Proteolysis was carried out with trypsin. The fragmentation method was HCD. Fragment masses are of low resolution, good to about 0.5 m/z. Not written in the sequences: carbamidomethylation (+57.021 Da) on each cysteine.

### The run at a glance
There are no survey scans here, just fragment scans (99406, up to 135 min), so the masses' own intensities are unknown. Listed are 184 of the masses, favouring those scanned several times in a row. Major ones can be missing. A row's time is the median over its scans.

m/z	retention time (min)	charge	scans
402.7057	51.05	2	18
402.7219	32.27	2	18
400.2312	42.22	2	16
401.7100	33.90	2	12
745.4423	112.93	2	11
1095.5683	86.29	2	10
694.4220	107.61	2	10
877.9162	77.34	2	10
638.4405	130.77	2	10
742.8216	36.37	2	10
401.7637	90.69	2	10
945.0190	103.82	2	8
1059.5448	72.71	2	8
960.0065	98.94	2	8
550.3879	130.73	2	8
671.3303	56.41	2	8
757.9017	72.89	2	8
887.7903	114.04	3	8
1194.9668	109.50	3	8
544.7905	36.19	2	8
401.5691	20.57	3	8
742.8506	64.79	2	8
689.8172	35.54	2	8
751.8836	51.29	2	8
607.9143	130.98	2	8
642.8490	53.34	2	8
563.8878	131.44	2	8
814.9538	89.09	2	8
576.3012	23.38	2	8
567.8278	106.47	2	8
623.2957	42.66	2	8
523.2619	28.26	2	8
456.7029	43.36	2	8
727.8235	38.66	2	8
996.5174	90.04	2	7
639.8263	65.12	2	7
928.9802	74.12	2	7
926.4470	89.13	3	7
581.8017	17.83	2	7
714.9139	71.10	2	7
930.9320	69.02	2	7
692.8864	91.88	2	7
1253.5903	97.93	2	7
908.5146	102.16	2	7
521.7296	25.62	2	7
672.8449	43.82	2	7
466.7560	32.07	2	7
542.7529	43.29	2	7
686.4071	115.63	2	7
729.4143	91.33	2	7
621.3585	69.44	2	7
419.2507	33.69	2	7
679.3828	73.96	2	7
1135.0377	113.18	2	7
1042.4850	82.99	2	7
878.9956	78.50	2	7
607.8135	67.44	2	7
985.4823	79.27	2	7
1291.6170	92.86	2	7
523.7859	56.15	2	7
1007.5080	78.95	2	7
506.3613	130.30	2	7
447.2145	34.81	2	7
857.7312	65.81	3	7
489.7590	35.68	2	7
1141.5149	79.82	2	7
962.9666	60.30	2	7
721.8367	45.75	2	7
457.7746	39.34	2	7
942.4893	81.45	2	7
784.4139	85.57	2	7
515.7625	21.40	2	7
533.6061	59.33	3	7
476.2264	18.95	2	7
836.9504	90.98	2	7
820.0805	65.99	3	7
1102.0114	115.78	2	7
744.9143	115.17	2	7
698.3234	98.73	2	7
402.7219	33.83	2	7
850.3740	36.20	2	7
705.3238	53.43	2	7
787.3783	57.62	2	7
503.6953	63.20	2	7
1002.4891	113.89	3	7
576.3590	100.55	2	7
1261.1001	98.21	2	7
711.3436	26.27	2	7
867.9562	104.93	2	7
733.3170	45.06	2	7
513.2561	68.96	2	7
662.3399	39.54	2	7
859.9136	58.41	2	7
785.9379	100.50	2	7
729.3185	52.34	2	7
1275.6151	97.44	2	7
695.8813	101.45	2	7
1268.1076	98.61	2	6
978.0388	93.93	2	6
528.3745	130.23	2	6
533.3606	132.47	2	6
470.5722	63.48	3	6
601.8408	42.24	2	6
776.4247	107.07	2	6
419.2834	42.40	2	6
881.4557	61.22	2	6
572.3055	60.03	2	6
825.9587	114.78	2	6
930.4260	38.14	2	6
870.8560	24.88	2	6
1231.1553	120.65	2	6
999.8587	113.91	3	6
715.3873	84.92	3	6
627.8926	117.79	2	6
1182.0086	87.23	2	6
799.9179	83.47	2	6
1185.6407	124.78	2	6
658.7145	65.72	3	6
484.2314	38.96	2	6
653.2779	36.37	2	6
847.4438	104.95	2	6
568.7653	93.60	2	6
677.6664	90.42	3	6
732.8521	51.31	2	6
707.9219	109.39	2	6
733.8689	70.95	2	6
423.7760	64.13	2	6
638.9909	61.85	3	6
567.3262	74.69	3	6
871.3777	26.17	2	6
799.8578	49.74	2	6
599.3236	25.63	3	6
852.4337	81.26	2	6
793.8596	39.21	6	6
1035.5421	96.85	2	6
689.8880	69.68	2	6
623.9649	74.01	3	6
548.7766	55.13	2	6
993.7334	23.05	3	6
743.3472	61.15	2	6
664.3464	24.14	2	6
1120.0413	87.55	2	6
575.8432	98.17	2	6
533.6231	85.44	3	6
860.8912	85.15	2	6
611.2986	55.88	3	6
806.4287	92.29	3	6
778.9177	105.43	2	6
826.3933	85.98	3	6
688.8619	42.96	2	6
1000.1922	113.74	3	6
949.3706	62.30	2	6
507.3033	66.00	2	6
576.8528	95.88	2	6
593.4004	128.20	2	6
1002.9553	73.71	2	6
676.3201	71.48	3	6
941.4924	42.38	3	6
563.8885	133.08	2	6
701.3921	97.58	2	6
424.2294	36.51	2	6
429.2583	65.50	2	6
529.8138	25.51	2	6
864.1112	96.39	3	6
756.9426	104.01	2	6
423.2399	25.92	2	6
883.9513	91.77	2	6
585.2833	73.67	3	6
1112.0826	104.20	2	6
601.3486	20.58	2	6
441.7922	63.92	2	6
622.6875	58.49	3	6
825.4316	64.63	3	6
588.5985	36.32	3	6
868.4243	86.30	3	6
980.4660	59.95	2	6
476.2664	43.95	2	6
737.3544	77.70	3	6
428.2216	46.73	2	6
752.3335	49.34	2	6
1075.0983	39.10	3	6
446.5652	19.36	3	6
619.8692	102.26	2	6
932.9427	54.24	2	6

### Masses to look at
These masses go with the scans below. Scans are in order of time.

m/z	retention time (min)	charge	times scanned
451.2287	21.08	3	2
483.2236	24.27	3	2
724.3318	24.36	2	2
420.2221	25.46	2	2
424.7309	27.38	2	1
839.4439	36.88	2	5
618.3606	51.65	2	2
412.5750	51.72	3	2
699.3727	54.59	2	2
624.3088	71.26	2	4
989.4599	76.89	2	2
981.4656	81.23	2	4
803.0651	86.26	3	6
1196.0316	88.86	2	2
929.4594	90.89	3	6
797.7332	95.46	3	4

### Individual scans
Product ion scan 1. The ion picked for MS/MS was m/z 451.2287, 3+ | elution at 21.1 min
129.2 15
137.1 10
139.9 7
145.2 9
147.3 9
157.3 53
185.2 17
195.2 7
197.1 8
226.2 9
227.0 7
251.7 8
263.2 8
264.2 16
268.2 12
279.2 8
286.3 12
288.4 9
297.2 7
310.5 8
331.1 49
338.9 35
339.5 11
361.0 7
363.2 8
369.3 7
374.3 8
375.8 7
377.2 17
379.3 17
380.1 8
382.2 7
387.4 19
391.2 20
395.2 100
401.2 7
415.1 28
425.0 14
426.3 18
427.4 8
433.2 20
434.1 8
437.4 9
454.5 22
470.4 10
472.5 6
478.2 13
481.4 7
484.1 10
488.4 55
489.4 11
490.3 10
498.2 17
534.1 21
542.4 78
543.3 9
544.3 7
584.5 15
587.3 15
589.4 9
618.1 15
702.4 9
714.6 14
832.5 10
Rank 1: ALTASGHGDPAQAR
Chance of being right: 99%
Peak annotations:
374.3	y3
542.4	y5
498.2	y10^2+
534.1	y11^2+
584.5	y12^2+
185.2	b2
286.3	b3
454.5	b10^2+
589.4	b13^2+
268.2	b3-H2O
157.3	a2
426.3	y8^2+ or b5-H2O
543.3	y5 M+1

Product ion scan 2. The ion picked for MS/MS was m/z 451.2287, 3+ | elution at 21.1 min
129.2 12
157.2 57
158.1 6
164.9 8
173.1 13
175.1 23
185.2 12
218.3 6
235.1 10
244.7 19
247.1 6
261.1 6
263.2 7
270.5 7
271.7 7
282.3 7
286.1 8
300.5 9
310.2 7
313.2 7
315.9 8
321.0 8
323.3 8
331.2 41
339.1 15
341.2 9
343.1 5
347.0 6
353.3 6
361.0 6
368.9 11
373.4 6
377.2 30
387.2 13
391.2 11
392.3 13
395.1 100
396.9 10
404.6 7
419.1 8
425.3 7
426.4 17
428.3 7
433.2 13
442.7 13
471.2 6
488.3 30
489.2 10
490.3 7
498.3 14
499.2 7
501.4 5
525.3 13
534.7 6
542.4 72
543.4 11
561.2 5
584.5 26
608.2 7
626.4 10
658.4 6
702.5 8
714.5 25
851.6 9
The same precursor as scan 1 and at about the same time. Recurring here: scan 1's b2, b3, y5, y10^2+ and y12^2+.
Rank 1: ALTASGHGDPAQAR
Chance of being right: 99%
Peak annotations:
175.1	y1
542.4	y5
271.7	y5^2+
714.5	y7
851.6	y8
498.3	y10^2+
584.5	y12^2+
185.2	b2
286.1	b3
501.4	b6
428.3	y4-NH3
396.9	b9-H2O^2+
157.2	a2 or y1-H2O
426.4	y8^2+ or b5-H2O
543.4	y5 M+1

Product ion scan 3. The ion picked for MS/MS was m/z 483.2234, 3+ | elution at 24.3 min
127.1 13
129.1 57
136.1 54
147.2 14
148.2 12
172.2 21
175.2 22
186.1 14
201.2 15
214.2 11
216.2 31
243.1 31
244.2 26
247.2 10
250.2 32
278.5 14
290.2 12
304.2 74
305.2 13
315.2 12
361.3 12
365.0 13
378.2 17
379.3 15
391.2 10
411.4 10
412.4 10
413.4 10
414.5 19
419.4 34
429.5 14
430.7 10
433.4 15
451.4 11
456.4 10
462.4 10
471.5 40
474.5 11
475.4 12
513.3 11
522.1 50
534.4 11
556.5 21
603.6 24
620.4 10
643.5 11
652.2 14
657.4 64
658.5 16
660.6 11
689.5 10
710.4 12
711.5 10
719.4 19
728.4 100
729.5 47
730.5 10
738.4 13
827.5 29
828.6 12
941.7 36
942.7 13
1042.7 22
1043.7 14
Rank 1: AGNYTNVATHDER
Chance of being right: 99%
Peak annotations:
175.2	y1
304.2	y2
419.4	y3
556.5	y4
657.4	y5
728.4	y6
365.0	y6^2+
827.5	y7
414.5	y7^2+
941.7	y8
471.5	y8^2+
1042.7	y9
522.1	y9^2+
603.6	y10^2+
660.6	y11^2+
129.1	b2
243.1	b3
136.1	immonium Y
658.5	y5 M+1
729.5	y6 M+1
828.6	y7 M+1
942.7	y8 M+1
1043.7	y9 M+1

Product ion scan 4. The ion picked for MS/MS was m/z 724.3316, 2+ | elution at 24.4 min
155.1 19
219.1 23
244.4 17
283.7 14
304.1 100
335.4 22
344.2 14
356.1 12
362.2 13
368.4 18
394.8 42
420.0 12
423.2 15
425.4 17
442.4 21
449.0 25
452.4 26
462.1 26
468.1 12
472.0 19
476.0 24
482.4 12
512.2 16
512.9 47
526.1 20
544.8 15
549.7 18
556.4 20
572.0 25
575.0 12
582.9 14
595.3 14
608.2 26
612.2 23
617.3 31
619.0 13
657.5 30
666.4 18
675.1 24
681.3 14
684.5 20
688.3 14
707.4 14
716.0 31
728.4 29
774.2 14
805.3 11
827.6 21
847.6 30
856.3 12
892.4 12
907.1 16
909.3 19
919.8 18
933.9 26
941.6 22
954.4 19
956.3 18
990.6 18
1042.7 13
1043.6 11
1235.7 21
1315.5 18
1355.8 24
The same neutral mass as scan 3, at another charge and at about the same time. Recurring here: scan 3's y2, y4, y5, y6, y7, y8 and y9.
Rank 1: AGNYTNVATHDER
Chance of being right: 99%
Peak annotations:
304.1	y2
556.4	y4
657.5	y5
728.4	y6
827.6	y7
941.6	y8
1042.7	y9
892.4	b9
512.9	y9-H2O^2+

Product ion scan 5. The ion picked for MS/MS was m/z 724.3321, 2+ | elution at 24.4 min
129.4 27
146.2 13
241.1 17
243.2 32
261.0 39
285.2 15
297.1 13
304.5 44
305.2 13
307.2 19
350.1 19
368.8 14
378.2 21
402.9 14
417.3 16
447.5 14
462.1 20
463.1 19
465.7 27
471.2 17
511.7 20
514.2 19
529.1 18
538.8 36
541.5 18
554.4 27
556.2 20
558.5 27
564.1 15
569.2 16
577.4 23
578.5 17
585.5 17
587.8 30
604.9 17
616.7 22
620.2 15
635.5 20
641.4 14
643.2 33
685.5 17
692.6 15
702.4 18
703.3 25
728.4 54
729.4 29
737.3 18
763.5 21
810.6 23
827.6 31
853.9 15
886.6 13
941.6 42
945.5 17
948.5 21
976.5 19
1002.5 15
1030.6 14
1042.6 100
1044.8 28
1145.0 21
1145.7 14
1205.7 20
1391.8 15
Same precursor as scan 4 and at about the same time. Recurring here: scan 4's y2, y6, y7, y8 and y9.
Rank 1: AGNYTNVATHDER
Chance of being right: 99%
Peak annotations:
304.5	y2
728.4	y6
827.6	y7
941.6	y8
1042.6	y9
1205.7	y10
129.4	b2
243.2	b3
810.6	y7-NH3
702.4	b7-H2O
729.4	y6 M+1

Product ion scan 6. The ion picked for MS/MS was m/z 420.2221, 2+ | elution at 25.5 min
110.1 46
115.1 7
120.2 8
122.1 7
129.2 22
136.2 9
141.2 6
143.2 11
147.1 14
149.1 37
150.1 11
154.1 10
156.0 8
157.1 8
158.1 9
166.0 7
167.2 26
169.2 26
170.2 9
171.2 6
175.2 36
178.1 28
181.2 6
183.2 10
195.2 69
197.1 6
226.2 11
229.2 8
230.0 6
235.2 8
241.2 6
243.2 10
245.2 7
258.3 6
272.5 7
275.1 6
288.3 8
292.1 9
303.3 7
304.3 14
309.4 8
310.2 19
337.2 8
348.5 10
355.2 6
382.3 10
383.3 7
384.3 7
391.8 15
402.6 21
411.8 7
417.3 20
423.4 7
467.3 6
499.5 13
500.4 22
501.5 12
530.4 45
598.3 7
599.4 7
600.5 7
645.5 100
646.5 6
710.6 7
Rank 1: GHDLLER
Chance of being right: 99%
Peak annotations:
175.2	y1
304.3	y2
417.3	y3
530.4	y4
645.5	y5
391.8	y6^2+
195.2	b2
310.2	b3
423.4	b4
292.1	b3-H2O
167.2	a2
110.1	immonium H
646.5	y5 M+1

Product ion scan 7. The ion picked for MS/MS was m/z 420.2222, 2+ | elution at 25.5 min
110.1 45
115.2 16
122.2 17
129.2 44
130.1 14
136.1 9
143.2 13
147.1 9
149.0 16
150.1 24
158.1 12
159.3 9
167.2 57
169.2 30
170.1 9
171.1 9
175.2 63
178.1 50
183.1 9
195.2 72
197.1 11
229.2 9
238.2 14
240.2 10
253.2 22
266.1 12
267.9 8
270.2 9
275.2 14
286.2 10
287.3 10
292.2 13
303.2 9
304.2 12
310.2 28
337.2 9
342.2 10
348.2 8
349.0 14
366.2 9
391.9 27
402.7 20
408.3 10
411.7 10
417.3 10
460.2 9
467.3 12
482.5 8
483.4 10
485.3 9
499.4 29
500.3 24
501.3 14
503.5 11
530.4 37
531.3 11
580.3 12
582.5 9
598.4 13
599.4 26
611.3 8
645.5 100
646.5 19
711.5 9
Same precursor as scan 6 and at about the same time. Recurring here: that scan's b2, b3, y1, y2, y3, y4, y5 and y6^2+.
Rank 1: GHDLLER
Chance of being right: 99%
Peak annotations:
175.2	y1
304.2	y2
417.3	y3
530.4	y4
645.5	y5
391.9	y6^2+
195.2	b2
310.2	b3
158.1	y1-NH3
292.2	b3-H2O
167.2	a2
110.1	immonium H
531.3	y4 M+1
646.5	y5 M+1

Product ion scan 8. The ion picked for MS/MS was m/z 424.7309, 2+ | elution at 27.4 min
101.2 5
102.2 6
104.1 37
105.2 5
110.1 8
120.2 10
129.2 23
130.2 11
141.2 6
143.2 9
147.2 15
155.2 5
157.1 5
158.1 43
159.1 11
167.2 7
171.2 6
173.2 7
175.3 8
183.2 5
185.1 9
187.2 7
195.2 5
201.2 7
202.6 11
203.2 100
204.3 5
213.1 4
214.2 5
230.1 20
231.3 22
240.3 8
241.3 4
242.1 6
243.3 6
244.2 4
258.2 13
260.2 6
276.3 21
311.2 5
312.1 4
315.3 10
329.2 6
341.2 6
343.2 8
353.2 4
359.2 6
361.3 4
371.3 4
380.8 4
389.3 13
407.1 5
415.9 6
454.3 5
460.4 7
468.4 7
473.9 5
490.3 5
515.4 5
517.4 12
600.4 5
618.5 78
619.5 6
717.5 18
Rank 1: MVTGAIEK
Chance of being right: 99%
Peak annotations:
147.2	y1
276.3	y2
389.3	y3
517.4	y5
618.5	y6
717.5	y7
231.3	b2
129.2	y1-H2O
258.2	y2-H2O
600.4	y6-H2O
213.1	b2-H2O
315.3	b3-NH3
203.2	a2
361.3	a4
619.5	y6 M+1

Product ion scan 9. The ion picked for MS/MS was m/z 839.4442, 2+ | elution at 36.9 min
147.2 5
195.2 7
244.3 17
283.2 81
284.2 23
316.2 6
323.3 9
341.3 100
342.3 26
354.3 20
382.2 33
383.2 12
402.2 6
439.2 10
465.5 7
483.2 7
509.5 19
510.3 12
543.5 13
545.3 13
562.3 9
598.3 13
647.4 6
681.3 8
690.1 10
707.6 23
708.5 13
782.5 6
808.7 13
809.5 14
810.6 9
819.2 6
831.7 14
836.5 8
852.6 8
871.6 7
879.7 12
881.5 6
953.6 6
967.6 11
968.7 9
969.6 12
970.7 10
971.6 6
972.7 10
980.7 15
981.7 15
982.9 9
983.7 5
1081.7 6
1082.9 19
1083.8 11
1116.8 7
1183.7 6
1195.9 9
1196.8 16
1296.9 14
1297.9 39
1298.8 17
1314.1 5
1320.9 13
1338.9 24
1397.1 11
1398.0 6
Rank 1: PGQVTNTTATPTPAPPK
Chance of being right: 99%
Peak annotations:
147.2	y1
244.3	y2
341.3	y3
509.5	y5
707.6	y7
808.7	y8
879.7	y9
980.7	y10
1081.7	y11
1195.9	y12
1296.9	y13
283.2	b3
382.2	b4
483.2	b5
323.3	y3-H2O
465.5	b5-H2O
681.3	b7-NH3
782.5	b8-NH3
852.6	b9-H2O
953.6	b10-H2O
1320.9	b14-NH3
354.3	a4
708.5	y7 M+1

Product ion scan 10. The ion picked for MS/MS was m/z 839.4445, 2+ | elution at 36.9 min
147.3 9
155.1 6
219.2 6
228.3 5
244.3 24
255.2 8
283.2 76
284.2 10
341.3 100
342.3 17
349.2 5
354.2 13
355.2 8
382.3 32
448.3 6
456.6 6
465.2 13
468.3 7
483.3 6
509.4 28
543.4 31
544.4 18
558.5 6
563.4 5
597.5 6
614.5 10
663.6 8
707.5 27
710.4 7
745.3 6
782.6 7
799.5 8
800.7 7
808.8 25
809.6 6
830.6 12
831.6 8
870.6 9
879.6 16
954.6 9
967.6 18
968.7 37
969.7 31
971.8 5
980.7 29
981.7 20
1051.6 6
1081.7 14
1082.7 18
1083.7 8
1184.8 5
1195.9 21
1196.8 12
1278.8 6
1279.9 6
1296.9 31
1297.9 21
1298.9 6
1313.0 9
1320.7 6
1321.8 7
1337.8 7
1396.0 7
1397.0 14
The same precursor as scan 9 and at about the same time. Shared peaks include that scan's y5, y7, y8, y9, y10, y11, y12 and y13.
Rank 1: PGQVTNTTATPTPAPPK
Chance of being right: 99%
Peak annotations:
147.3	y1
244.3	y2
341.3	y3
509.4	y5
707.5	y7
808.8	y8
879.6	y9
980.7	y10
1081.7	y11
1195.9	y12
1296.9	y13
155.1	b2
283.2	b3
382.3	b4
483.3	b5
597.5	b6
799.5	b8
870.6	b9
971.8	b10
1337.8	b14
1278.8	y13-H2O
1279.9	y13-NH3
465.2	b5-H2O
782.6	b8-NH3
954.6	b10-NH3
1051.6	b11-NH3
1320.7	b14-NH3
255.2	a3
354.2	a4
830.6	precursor-H2O^2+
809.6	y8 M+1
981.7	y10 M+1
1196.8	y12 M+1
1297.9	y13 M+1

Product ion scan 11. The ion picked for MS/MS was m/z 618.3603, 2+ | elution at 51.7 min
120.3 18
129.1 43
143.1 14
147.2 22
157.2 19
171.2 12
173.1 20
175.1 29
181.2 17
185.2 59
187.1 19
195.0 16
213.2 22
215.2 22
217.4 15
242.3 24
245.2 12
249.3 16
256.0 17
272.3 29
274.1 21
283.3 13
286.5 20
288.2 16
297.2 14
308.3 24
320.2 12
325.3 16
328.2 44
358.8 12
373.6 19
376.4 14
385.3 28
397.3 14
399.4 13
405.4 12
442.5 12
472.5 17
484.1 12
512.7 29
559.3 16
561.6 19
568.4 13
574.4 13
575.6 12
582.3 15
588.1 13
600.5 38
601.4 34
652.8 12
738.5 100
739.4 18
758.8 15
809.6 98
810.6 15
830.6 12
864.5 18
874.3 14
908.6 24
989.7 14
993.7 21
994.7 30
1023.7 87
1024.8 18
Rank 1: LVDVAHEVVVR
Chance of being right: 99%
Peak annotations:
175.1	y1
274.1	y2
472.5	y4
601.4	y5
738.5	y6
809.6	y7
405.4	y7^2+
908.6	y8
1023.7	y9
213.2	b2
328.2	b3
157.2	y1-H2O
185.2	a2
399.4	a4
739.4	y6 M+1
810.6	y7 M+1
1024.8	y9 M+1

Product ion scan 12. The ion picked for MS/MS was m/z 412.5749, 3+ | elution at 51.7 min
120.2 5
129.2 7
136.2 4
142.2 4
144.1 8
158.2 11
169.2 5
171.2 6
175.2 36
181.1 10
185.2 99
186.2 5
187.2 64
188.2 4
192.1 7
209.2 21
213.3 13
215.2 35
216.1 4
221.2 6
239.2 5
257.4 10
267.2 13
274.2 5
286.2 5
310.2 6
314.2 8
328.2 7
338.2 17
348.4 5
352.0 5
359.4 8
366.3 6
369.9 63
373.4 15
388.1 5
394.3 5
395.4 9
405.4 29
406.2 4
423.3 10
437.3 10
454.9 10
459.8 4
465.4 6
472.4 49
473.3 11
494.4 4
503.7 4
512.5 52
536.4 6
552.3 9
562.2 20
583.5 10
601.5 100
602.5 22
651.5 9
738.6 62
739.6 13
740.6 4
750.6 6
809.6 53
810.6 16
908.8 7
The same neutral mass as scan 11, at another charge and at about the same time. Shared peaks include that scan's y1, y2, y4, y5, y6, y7, y7^2+ and y8.
Rank 1: LVDVAHEVVVR
Chance of being right: 99%
Peak annotations:
175.2	y1
274.2	y2
373.4	y3
187.2	y3^2+
472.4	y4
601.5	y5
738.6	y6
369.9	y6^2+
809.6	y7
405.4	y7^2+
908.8	y8
454.9	y8^2+
512.5	y9^2+
562.2	y10^2+
213.3	b2
328.2	b3
158.2	y1-NH3
257.4	y2-NH3
583.5	y5-H2O
423.3	b8-H2O^2+
185.2	a2
473.3	y4 M+1
602.5	y5 M+1
739.6	y6 M+1
810.6	y7 M+1

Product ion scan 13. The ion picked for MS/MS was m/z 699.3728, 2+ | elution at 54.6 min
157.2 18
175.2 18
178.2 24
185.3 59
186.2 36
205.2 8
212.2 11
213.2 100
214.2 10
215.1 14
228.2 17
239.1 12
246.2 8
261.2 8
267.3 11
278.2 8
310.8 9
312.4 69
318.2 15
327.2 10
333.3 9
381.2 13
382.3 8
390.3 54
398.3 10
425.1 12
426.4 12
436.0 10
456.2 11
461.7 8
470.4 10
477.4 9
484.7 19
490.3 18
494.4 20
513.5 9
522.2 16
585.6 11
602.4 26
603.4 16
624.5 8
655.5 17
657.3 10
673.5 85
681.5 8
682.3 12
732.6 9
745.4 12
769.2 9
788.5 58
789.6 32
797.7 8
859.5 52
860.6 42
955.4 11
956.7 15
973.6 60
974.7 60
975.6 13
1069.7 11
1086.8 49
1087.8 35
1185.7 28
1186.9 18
Rank 1: VLVLNADAPDGSAR
Chance of being right: 99%
Peak annotations:
175.2	y1
246.2	y2
333.3	y3
390.3	y4
602.4	y6
673.5	y7
788.5	y8
859.5	y9
973.6	y10
1086.8	y11
1185.7	y12
213.2	b2
312.4	b3
157.2	y1-H2O
228.2	y2-H2O
185.3	a2
789.6	y8 M+1
1087.8	y11 M+1
1186.9	y12 M+1

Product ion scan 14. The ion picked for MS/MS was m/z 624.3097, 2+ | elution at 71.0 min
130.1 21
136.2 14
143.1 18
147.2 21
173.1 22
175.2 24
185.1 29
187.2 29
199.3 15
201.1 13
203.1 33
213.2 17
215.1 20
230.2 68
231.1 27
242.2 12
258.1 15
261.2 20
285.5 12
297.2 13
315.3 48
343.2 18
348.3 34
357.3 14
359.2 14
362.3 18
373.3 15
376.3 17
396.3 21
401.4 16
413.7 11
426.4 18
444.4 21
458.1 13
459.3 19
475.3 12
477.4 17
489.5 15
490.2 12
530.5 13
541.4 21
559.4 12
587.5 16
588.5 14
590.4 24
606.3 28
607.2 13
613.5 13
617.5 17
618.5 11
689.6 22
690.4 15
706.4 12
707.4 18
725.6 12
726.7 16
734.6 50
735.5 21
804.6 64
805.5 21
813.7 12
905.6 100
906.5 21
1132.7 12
Rank 1: N[Deamidated]GGLTDVIESGGK
Chance of being right: 99%
Peak annotations:
147.2	y1
261.2	y3
348.3	y4
477.4	y5
590.4	y6
689.6	y7
804.6	y8
905.6	y9
1132.7	y12
173.1	b2
230.2	b3
343.2	b4
559.4	b6
130.1	y1-NH3
187.2	y2-NH3
459.3	y5-H2O
213.2	b3-NH3
541.4	b6-H2O
315.3	a4
444.4	b5 or y9-H2O^2+
805.5	y8 M+1
906.5	y9 M+1

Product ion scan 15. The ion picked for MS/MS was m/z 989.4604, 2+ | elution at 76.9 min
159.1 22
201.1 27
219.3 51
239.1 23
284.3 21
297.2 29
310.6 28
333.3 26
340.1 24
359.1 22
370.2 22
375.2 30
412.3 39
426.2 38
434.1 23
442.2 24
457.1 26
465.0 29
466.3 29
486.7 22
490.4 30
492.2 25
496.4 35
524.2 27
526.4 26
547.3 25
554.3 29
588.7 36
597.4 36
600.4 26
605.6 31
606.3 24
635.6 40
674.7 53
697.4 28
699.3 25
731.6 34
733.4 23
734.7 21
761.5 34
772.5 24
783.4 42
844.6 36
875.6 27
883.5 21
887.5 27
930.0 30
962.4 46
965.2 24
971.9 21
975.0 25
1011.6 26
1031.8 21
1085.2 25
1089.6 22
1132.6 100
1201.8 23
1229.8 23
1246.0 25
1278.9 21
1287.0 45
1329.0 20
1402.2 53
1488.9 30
Rank 1: M[Oxidation]VQDGWITQNQADAAWK
Chance of being right: 90%
Peak annotations:
333.3	y2
1031.8	y9
1132.6	y10
1488.9	y13
375.2	b3
490.4	b4
547.3	b5
733.4	b6
772.5	y7-NH3
219.3	a2
159.1	immonium W

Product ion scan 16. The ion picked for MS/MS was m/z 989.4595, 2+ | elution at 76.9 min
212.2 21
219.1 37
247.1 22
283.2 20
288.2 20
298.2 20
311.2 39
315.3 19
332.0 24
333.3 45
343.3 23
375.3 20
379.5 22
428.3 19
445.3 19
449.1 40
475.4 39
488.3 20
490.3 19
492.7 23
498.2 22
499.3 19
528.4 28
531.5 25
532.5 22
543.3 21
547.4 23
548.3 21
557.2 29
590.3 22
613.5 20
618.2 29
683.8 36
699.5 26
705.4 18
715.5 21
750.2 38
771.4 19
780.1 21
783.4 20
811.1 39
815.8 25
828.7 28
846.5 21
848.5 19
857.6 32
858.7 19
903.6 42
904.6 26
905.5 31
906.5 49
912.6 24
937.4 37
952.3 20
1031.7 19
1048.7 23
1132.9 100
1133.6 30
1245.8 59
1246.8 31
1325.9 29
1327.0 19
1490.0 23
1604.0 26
The same precursor as scan 15 and at about the same time. The peaks in common include that scan's b3, b4, b5, y2, y9 and y10.
Rank 1: M[Oxidation]VQDGWITQNQADAAWK
Chance of being right: 99%
Peak annotations:
333.3	y2
475.4	y4
590.3	y5
903.6	y8
1031.7	y9
1132.9	y10
1245.8	y11
1604.0	y14
247.1	b2
375.3	b3
490.3	b4
547.4	b5
846.5	b7
315.3	y2-H2O
771.4	y7-H2O
715.5	b6-H2O
828.7	b7-H2O
219.1	a2
705.4	a6
904.6	y8 M+1
1246.8	y11 M+1

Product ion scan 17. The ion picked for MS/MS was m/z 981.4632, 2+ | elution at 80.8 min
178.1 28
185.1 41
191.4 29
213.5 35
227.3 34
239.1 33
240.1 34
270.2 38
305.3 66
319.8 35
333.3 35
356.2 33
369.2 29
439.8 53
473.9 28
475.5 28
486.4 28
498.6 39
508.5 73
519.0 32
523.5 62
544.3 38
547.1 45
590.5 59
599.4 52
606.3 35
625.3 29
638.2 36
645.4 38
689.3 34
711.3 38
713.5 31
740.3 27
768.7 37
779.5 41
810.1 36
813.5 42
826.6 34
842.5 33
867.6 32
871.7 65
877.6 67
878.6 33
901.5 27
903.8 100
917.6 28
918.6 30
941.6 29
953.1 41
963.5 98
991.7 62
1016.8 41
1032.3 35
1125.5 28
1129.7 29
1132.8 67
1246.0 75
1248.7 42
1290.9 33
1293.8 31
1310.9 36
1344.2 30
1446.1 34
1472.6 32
Relative to scan 16, this peptide measures about 15.99 Da lighter. Recurring here: scan 16's y2, y4, y5, y8, y10 and y11.
Rank 1: MVQDGWITQNQADAAWK
Chance of being right: 90%
Peak annotations:
333.3	y2
475.5	y4
590.5	y5
903.8	y8
1132.8	y10
1246.0	y11
813.5	b7-NH3

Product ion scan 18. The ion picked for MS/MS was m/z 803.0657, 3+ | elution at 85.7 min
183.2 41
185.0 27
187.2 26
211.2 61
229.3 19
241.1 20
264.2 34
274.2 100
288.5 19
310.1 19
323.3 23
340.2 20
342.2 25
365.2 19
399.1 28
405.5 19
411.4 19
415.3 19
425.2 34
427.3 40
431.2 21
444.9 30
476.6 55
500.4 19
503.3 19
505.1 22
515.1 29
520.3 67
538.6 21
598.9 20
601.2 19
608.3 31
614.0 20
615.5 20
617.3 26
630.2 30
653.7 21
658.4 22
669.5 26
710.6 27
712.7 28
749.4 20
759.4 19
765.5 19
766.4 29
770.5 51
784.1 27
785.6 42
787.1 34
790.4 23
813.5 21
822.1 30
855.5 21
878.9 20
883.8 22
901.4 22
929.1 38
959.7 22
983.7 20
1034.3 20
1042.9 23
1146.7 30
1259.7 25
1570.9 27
Rank 1: LPIEVVDAPDVIGM[Oxidation]EEHASDVR
Chance of being right: 90%
Peak annotations:
274.2	y2
476.6	y4
813.5	y7
1146.7	y10
1259.7	y11
630.2	y11^2+
1570.9	y14
785.6	y14^2+
878.9	y16^2+
1042.9	y19^2+
211.2	b2
766.4	b7
183.2	a2

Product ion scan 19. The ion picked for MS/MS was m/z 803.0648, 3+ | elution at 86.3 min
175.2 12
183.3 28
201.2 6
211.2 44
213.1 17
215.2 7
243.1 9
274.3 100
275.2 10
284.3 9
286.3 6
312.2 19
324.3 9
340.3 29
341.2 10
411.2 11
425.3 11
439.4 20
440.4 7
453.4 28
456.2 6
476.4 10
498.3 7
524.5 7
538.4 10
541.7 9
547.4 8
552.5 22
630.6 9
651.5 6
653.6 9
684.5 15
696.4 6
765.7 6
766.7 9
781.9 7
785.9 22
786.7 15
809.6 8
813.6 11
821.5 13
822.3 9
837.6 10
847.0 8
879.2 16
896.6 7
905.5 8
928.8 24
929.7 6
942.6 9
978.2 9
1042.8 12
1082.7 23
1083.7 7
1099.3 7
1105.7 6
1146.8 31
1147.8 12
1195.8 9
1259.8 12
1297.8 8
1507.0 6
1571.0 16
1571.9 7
Same precursor as scan 18. The peaks in common include scan 18's y7, y10, y11, y11^2+, y14, y14^2+, y16^2+ and y19^2+.
Rank 1: LPIEVVDAPDVIGM[Oxidation]EEHASDVR
Chance of being right: 99%
Peak annotations:
175.2	y1
274.3	y2
476.4	y4
547.4	y5
684.5	y6
813.6	y7
942.6	y8
1146.8	y10
1259.8	y11
630.6	y11^2+
1571.0	y14
785.9	y14^2+
821.5	y15^2+
879.2	y16^2+
928.8	y17^2+
978.2	y18^2+
1042.8	y19^2+
1099.3	y20^2+
765.7	y21^3+
211.2	b2
324.3	b3
453.4	b4
552.5	b5
651.5	b6
837.6	b8
183.3	a2
809.6	a8
1571.9	y14 M+1

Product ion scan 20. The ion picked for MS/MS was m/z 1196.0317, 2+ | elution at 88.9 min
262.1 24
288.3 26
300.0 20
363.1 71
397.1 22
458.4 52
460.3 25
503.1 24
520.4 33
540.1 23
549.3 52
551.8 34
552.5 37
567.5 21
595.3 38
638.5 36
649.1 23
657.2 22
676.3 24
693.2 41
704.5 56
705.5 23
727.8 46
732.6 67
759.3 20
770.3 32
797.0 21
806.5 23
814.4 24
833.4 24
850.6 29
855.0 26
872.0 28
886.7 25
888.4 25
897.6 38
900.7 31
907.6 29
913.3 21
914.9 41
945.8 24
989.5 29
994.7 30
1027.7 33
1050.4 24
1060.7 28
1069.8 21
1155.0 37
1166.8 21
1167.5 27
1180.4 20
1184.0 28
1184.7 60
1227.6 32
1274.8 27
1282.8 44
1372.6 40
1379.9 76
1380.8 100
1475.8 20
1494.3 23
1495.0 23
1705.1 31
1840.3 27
Rank 1: unidentified

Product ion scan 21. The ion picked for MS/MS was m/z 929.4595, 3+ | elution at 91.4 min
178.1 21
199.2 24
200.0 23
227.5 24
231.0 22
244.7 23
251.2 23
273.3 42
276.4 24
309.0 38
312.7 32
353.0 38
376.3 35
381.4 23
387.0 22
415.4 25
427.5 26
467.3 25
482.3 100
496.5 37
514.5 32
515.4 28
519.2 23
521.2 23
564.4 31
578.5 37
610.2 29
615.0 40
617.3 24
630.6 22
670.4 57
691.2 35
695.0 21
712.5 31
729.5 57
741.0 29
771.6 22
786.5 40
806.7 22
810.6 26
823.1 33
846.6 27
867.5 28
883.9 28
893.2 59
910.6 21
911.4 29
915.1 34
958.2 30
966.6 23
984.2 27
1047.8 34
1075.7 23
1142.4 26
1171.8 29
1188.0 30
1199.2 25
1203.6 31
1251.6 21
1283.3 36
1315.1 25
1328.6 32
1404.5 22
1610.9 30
Rank 1: no confident match

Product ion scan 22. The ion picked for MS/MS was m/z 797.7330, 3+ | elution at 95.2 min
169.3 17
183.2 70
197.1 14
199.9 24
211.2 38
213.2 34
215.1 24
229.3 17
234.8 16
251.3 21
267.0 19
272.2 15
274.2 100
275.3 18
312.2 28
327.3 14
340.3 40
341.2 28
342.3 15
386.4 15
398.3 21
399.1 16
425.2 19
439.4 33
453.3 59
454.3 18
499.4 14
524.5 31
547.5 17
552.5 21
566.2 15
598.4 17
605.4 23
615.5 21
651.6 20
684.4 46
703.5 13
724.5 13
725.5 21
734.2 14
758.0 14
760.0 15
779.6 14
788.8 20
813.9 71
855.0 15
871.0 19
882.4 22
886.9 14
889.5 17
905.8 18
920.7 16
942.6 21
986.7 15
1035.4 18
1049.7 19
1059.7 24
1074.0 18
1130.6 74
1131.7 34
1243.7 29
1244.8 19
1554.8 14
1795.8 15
Compared with scan 19, this peptide measures about 16.00 Da lighter. The peaks in common include scan 19's b2, b4, b5, y2, y5, y6 and y8. Moved by the same mass, divided by the ion's charge: that scan's y10 to 1130.6, y14 to 1554.8, y16^2+ to 871.0, y17^2+ to 920.7.
Rank 1: LPIEVVDAPDVIGMEEHASDVR
Chance of being right: 99%
Peak annotations:
274.2	y2
547.5	y5
684.4	y6
942.6	y8
1130.6	y10
1554.8	y14
871.0	y16^2+
920.7	y17^2+
211.2	b2
453.3	b4
552.5	b5
1049.7	b10
725.5	b14^2+
1059.7	b20^2+
183.2	a2
1243.7	y11 or b12-H2O
454.3	b4 M+1
1131.7	y10 M+1

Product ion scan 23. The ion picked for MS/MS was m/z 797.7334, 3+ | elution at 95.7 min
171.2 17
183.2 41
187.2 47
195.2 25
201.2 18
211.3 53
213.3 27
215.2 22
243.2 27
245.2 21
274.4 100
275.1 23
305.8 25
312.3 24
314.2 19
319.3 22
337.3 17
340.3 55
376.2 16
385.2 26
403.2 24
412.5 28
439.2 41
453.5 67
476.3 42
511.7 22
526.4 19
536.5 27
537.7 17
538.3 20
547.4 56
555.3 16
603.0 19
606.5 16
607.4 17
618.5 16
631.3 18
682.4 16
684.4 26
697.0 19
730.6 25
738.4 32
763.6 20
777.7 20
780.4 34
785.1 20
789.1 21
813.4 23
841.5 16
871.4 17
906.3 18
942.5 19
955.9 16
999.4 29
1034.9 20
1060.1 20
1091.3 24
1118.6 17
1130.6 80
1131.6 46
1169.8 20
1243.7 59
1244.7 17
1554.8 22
Same precursor as scan 22. The peaks in common include that scan's b2, b4, y2, y5, y6, y8, y10 and y14.
Rank 1: LPIEVVDAPDVIGMEEHASDVR
Chance of being right: 99%
Peak annotations:
274.4	y2
195.2	y3^2+
476.3	y4
547.4	y5
684.4	y6
942.5	y8
1130.6	y10
1243.7	y11
1554.8	y14
1034.9	y19^2+
1091.3	y20^2+
211.3	b2
453.5	b4
631.3	b12^2+
183.2	a2
813.4	y7 or y15^2+
1131.6	y10 M+1
1244.7	y11 M+1

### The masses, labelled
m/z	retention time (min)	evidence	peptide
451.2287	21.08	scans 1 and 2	ALTASGHGDPAQAR
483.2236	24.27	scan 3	AGNYTNVATHDER
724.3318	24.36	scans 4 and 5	AGNYTNVATHDER
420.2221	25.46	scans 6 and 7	GHDLLER
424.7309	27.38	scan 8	MVTGAIEK
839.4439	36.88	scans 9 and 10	PGQVTNTTATPTPAPPK
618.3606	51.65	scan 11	LVDVAHEVVVR
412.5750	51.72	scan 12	LVDVAHEVVVR
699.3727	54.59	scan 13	VLVLNADAPDGSAR
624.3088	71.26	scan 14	N[Deamidated]GGLTDVIESGGK
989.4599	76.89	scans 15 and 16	M[Oxidation]VQDGWITQNQADAAWK
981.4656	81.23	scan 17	MVQDGWITQNQADAAWK
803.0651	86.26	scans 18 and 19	LPIEVVDAPDVIGM[Oxidation]EEHASDVR
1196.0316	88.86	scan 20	no label
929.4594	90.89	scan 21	no label
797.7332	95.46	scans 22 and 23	LPIEVVDAPDVIGMEEHASDVR